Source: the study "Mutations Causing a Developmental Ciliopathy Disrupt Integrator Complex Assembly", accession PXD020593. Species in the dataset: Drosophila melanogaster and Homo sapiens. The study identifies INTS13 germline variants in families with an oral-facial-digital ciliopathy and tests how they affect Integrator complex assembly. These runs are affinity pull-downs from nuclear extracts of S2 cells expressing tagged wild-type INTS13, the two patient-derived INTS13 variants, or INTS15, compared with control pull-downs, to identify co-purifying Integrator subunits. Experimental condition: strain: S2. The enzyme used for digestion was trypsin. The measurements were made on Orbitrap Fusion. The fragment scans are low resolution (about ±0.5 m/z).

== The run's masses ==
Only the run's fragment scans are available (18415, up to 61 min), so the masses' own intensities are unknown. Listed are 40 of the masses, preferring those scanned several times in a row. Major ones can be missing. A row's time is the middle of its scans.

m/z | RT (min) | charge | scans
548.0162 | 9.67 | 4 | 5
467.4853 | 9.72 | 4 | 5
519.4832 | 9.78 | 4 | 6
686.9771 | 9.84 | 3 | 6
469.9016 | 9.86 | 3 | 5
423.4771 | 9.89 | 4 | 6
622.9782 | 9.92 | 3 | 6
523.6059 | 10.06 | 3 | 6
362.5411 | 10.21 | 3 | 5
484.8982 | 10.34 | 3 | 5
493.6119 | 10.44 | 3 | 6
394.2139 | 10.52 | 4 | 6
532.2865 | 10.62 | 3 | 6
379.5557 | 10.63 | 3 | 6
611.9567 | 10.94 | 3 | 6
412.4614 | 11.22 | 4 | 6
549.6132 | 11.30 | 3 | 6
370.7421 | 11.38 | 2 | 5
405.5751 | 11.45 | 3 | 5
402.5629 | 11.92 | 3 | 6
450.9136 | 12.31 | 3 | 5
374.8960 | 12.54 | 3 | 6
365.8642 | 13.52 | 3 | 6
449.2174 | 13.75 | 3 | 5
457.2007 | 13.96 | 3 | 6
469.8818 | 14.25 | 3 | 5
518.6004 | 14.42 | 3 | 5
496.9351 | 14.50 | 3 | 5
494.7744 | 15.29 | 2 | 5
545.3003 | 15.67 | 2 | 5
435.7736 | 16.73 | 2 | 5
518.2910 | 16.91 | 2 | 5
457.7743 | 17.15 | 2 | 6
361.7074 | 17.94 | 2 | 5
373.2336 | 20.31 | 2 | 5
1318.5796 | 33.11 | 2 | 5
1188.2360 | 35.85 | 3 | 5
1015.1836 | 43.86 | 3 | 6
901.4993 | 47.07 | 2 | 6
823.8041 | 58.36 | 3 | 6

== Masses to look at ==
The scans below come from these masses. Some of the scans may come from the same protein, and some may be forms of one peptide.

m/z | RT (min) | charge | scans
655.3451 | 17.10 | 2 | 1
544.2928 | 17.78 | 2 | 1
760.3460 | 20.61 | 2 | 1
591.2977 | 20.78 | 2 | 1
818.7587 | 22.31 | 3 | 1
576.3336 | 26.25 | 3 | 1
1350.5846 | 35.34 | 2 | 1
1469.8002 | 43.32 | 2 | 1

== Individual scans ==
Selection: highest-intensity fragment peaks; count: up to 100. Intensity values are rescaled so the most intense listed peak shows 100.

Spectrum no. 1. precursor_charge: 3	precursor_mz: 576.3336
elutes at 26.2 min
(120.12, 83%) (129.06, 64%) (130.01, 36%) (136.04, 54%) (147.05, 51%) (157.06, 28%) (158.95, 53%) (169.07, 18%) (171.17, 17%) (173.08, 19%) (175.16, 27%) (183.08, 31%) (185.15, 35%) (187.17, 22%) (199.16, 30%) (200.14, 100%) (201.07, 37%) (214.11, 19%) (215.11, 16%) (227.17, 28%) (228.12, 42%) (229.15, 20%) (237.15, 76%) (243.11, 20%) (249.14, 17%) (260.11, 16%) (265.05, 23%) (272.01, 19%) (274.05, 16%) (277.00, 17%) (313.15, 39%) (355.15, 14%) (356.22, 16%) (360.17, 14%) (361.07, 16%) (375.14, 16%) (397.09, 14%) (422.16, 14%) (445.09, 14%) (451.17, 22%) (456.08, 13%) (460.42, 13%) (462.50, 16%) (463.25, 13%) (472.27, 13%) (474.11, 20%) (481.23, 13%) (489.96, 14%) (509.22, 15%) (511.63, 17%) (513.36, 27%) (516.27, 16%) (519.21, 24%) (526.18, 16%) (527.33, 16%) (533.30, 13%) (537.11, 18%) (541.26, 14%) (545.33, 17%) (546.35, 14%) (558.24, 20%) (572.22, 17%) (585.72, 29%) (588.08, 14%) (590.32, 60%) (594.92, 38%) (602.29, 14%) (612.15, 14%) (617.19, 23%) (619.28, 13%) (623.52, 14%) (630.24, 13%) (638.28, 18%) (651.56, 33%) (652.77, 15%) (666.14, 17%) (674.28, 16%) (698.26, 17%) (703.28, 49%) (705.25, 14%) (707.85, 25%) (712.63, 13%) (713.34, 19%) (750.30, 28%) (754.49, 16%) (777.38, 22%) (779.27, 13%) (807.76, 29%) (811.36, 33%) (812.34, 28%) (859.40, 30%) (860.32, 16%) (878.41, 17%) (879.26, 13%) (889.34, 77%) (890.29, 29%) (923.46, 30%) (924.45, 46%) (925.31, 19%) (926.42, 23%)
Peptide call: IAQLLYTIGHATNALK
Probability: 0.99
Peak identities: 129.06 = y1-H2O, 136.04 = immonium Y, 147.05 = y1, 185.15 = b2, 243.11 = y2-NH3, 260.11 = y2, 313.15 = b3, 513.36 = y10²⁺, 594.92 = y11²⁺, 651.56 = y12²⁺, 707.85 = y13²⁺, 754.49 = y7, 811.36 = y8, 924.45 = y9, 925.31 = y9 13C

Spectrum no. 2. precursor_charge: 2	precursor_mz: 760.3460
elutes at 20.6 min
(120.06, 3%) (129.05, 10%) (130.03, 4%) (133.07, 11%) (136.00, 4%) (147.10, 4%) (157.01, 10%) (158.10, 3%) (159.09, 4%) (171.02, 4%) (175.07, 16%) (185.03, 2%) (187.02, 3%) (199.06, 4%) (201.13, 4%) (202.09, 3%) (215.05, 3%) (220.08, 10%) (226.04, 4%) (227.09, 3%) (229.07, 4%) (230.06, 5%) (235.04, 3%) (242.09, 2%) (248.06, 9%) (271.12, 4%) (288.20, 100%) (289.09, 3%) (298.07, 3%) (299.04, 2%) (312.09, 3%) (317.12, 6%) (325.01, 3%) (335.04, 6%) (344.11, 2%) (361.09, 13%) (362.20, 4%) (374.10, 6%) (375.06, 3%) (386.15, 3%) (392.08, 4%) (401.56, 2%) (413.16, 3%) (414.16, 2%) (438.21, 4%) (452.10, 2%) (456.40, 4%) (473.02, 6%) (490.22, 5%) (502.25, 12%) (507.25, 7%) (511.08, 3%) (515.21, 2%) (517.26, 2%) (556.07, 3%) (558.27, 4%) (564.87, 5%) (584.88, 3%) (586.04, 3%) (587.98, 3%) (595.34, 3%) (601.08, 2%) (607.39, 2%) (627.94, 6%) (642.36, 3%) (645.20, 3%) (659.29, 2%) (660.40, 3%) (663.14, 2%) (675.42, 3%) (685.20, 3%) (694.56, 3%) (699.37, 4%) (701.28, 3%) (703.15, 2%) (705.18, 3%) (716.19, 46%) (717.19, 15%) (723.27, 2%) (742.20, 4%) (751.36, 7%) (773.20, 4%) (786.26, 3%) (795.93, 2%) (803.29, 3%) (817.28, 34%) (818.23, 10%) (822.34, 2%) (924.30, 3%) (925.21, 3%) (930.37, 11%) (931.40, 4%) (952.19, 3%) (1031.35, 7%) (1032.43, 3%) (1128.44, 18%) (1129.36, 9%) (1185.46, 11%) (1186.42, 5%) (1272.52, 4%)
Peptide call: C[+57.0215]SSGPTLTPEEWR
Probability: 0.99
Peak identities: 133.07 = a1, 157.01 = y1-H2O, 159.09 = immonium W, 175.07 = y1, 220.08 = a2, 248.06 = b2, 335.04 = b3, 344.11 = y2-NH3, 361.09 = y2, 362.20 = y2 13C, 374.10 = b4-H2O, 392.08 = b4, 490.22 = y3, 685.20 = b7-H2O, 703.15 = b7, 716.19 = y5, 717.19 = y5 13C, 786.26 = b8-H2O, 817.28 = y6, 818.23 = y6 13C, 930.37 = y7, 931.40 = y7 13C, 1031.35 = y8, 1032.43 = y8 13C, 1128.44 = y9, 1129.36 = y9 13C, 1185.46 = y10, 1186.42 = y10 13C, 1272.52 = y11

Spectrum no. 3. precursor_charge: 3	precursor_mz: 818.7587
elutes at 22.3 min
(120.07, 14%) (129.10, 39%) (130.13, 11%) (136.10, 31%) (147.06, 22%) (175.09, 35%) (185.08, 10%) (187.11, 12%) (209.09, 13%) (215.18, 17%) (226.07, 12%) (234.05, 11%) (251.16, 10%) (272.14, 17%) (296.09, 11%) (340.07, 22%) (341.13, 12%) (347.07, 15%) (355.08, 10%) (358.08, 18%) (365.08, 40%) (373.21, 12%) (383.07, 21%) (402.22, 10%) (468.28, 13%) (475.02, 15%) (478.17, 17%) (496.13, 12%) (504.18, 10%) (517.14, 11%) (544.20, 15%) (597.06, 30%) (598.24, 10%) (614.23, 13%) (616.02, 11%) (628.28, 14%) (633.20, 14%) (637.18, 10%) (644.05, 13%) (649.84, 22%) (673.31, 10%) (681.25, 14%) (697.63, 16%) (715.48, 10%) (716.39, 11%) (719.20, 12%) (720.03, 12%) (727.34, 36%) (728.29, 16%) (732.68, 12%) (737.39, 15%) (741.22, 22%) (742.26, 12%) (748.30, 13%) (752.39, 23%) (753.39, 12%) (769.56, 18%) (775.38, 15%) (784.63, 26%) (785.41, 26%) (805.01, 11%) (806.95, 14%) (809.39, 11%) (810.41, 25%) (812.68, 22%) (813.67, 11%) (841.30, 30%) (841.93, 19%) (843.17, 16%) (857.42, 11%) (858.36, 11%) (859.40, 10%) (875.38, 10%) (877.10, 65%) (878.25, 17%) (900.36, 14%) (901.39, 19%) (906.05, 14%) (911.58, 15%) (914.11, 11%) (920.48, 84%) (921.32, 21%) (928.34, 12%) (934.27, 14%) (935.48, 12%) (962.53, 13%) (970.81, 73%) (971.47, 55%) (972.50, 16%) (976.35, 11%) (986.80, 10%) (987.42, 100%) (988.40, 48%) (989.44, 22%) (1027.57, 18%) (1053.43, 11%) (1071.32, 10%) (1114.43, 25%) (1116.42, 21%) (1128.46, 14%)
Peptide call: EPSSLTSALSSSDAQQIAHQLKR
Probability: 0.99
Peak identities: 175.09 = y1, 296.09 = b3-H2O, 544.20 = y4, 681.25 = y5, 752.39 = y6, 753.39 = y6 13C, 841.30 = y15²⁺, 877.10 = y16²⁺, 920.48 = y17²⁺, 970.81 = y18²⁺, 1027.57 = y19²⁺, 1071.32 = y20²⁺

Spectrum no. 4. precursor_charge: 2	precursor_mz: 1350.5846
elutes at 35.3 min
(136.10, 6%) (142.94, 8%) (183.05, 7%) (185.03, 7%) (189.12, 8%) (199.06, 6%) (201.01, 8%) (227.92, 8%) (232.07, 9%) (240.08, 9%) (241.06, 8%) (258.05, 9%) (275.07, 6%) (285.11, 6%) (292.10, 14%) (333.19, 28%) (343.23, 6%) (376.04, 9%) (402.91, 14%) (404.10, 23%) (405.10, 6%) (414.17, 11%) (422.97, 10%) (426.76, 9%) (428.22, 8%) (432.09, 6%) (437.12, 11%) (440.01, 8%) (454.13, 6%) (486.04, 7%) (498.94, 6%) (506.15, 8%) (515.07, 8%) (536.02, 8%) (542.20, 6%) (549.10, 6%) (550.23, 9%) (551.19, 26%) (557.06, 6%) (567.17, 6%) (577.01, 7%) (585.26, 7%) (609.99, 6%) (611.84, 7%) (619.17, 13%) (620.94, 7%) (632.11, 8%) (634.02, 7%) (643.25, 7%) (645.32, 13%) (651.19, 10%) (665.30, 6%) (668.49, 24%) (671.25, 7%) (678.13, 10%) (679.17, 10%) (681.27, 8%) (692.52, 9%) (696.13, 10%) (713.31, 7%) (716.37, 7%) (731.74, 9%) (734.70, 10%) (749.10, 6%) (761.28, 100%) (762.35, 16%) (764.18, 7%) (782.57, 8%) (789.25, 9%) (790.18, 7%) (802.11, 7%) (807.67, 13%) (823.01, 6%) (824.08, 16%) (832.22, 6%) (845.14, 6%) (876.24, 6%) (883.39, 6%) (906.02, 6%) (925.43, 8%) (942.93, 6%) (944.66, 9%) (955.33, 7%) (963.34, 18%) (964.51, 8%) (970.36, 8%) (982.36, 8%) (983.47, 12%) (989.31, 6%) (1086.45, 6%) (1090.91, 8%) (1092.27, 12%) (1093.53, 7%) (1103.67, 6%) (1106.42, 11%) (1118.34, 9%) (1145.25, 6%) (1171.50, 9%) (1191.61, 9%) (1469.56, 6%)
Peptide call: TSSEQYQMYIDMMESDPIFATGR
Probability: 0.99
Peak identities: 232.07 = y2, 258.05 = b3-H2O, 333.19 = y3, 404.10 = y4, 515.07 = b5-H2O, 551.19 = y5, 678.13 = b6-H2O, 679.17 = b6-NH3, 696.13 = b6, 761.28 = y7, 762.35 = y7 13C, 824.08 = b7, 876.24 = y8, 955.33 = b8, 963.34 = y9, 964.51 = y9 13C, 1092.27 = y10, 1118.34 = b9, 1469.56 = y13

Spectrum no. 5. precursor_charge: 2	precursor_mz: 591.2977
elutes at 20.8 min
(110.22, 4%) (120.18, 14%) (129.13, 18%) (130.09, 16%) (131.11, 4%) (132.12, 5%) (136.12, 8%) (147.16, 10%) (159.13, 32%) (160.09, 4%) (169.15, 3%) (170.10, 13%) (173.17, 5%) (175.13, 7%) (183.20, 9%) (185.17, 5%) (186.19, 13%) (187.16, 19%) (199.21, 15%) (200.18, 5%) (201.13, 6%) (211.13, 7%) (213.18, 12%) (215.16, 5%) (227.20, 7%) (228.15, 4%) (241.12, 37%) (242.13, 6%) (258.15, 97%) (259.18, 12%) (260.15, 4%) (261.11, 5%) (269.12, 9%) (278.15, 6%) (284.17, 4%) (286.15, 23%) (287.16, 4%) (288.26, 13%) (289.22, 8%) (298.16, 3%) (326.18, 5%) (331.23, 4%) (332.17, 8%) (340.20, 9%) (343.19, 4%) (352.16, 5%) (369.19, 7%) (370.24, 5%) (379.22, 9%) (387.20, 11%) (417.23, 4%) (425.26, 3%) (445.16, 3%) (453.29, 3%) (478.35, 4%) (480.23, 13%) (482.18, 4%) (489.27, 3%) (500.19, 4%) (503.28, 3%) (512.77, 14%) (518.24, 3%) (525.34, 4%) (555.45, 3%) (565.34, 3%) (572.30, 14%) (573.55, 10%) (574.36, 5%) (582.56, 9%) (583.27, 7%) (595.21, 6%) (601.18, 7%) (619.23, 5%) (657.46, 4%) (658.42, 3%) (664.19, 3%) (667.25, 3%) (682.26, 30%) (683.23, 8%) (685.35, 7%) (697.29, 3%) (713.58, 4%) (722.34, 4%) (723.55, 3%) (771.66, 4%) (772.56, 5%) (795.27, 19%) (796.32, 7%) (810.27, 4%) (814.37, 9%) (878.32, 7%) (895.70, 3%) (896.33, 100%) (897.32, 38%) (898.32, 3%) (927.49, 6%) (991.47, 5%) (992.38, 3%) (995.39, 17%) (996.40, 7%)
Peptide call: WVTISDTTMK
Probability: 0.99
Peak identities: 129.13 = y1-H2O, 147.16 = y1, 258.15 = a2, 261.11 = y2-NH3, 278.15 = y2, 286.15 = b2, 369.19 = b3-H2O, 379.22 = y3, 387.20 = b3, 480.23 = y4, 482.18 = b4-H2O, 500.19 = b4, 582.56 = parent-H2O²⁺, 595.21 = y5, 664.19 = y6-H2O, 682.26 = y6, 683.23 = y6 13C, 795.27 = y7, 796.32 = y7 13C, 878.32 = y8-H2O, 896.33 = y8, 897.32 = y8 13C, 995.39 = y9, 996.40 = y9 13C

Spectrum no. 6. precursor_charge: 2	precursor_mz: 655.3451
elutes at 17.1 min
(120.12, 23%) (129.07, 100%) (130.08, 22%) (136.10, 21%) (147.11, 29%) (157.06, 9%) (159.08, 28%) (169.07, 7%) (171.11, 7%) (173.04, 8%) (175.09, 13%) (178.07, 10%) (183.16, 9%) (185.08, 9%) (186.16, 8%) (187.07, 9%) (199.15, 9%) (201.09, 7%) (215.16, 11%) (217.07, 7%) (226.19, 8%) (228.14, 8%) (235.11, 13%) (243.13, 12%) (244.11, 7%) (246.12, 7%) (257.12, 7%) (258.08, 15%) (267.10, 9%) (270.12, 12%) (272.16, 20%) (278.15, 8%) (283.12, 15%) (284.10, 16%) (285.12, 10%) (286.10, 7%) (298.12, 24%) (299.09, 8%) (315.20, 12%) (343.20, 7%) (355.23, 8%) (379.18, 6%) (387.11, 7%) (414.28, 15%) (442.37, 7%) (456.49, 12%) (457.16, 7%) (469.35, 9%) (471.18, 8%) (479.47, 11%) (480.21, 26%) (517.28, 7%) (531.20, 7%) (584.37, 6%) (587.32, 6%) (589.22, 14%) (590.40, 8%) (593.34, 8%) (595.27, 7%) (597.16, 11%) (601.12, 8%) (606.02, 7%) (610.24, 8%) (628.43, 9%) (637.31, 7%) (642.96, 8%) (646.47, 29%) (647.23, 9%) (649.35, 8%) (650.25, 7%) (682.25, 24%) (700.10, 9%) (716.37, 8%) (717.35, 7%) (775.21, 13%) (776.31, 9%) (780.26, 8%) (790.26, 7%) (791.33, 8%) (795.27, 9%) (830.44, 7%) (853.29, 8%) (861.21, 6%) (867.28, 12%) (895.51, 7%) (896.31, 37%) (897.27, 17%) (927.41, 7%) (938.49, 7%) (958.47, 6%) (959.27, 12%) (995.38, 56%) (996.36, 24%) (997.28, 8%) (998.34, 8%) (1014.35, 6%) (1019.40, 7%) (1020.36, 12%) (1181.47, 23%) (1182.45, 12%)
Against scan 5, this peptide measures about 128.09 Da heavier. Shared peaks include that scan's y2, y3, y4, y5, y6, y7, y8 and y9. Moved by the same mass: scan 5's b2 to 414.28 (b3 here), b4 to 628.43 (b5 here).
Peptide call: KWVTISDTTMK
Probability: 0.99
Peak identities: 129.07 = y1-H2O, 147.11 = y1, 159.08 = immonium W, 278.15 = y2, 298.12 = b2-NH3 or y5²⁺, 315.20 = b2, 379.18 = y3, 414.28 = b3, 480.21 = y4, 595.27 = y5, 610.24 = b5-H2O, 628.43 = b5, 646.47 = parent-H2O²⁺, 682.25 = y6, 795.27 = y7, 830.44 = b7, 896.31 = y8, 897.27 = y8 13C, 995.38 = y9, 996.36 = y9 13C, 1014.35 = b9-H2O, 1181.47 = y10, 1182.45 = y10 13C

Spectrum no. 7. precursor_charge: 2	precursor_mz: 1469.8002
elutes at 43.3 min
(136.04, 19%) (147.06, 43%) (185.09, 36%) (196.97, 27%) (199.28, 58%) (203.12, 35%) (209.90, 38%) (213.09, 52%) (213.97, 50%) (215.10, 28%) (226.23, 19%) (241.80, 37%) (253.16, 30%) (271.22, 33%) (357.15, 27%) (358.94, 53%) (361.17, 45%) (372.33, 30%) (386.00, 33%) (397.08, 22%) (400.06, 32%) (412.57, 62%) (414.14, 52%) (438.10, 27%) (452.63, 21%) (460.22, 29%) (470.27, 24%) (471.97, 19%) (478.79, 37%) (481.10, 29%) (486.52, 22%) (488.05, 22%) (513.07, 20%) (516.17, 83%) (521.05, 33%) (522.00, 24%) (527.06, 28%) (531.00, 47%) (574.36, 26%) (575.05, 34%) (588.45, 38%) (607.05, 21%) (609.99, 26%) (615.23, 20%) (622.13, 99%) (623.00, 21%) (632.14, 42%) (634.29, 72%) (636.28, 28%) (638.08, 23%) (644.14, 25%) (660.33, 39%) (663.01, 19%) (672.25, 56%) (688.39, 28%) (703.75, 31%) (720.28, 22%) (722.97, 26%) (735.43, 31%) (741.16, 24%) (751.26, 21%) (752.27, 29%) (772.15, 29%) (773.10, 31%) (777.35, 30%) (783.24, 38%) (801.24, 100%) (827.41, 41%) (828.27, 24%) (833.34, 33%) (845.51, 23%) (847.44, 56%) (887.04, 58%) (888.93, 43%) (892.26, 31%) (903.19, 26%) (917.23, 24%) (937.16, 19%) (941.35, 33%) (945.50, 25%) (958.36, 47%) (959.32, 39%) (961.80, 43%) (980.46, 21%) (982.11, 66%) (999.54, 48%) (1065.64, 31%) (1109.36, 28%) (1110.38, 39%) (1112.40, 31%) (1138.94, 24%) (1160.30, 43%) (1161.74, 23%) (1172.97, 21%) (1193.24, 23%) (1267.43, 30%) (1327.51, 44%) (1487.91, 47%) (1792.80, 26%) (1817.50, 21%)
Peptide call: STSIVGLTDEYTALESLSLINVGLTTLK
Probability: 0.90
Peak identities: 136.04 = immonium Y, 147.06 = y1, 361.17 = y3, 460.22 = a5, 470.27 = b5-H2O, 488.05 = b5, 527.06 = b6-H2O, 615.23 = y6-NH3, 632.14 = y6, 741.16 = b8-H2O, 801.24 = y15²⁺, 845.51 = y8, 887.04 = y17²⁺, 958.36 = y9, 1267.43 = b12, 1487.91 = y14

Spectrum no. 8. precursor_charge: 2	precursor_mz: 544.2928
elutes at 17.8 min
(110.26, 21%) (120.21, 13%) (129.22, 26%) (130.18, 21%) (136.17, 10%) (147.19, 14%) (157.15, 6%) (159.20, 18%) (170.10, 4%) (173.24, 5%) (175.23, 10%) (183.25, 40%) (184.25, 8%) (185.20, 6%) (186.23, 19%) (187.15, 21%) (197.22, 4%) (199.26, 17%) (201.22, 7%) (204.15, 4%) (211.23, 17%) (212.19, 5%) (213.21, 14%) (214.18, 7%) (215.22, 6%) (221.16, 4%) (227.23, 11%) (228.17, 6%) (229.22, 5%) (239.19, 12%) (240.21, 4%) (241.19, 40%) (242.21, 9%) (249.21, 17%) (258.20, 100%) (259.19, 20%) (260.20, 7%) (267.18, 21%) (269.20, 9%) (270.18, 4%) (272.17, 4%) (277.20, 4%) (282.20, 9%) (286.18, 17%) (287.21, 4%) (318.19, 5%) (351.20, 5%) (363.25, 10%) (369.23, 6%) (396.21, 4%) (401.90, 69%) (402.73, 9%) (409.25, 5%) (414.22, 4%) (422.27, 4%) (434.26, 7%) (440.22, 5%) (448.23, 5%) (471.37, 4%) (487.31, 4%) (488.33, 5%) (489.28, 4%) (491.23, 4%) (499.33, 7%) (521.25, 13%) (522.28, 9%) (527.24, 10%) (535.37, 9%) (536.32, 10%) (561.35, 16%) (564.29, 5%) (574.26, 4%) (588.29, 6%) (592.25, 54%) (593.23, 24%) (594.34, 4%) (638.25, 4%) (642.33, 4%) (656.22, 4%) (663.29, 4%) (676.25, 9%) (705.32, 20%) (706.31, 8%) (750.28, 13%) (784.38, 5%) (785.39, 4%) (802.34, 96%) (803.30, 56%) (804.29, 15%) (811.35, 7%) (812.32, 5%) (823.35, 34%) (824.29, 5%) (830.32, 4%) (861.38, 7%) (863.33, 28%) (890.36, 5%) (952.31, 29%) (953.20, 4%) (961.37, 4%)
Peptide call: WVPIASASEK
Probability: 0.99
Peak identities: 147.19 = y1, 258.20 = a2, 286.18 = b2, 363.25 = y3, 401.90 = y8²⁺, 434.26 = y4, 521.25 = y5, 535.37 = parent-H2O²⁺, 574.26 = y6-H2O, 592.25 = y6, 593.23 = y6 13C, 705.32 = y7, 706.31 = y7 13C, 802.34 = y8, 803.30 = y8 13C

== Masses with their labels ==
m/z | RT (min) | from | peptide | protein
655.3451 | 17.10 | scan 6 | KWVTISDTTMK | BCL7-like
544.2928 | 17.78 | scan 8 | WVPIASASEK | BCL7-like
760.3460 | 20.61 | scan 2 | C[+57.0215]SSGPTLTPEEWR | prod
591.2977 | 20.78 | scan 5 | WVTISDTTMK | BCL7-like
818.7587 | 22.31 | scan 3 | EPSSLTSALSSSDAQQIAHQLKR | prod
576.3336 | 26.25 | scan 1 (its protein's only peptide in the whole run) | IAQLLYTIGHATNALK | P58IPK (rests on one peptide)
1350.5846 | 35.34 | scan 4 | TSSEQYQMYIDMMESDPIFATGR | prod
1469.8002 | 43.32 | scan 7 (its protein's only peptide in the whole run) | STSIVGLTDEYTALESLSLINVGLTTLK | Anp32a (rests on one peptide)

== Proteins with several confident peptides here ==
- Scans 2, 3 and 4: 3 peptides of Regulatory protein zeste (prod, Q7JNE1). These scans cover residues 12-34, 58-70 and 294-316 of its 346 residues.
- Scans 5, 6 and 8: 3 peptides of BCL7-like (BCL7-like, O76857). These scans cover residues 33-43 and 47-56 of its 154 residues.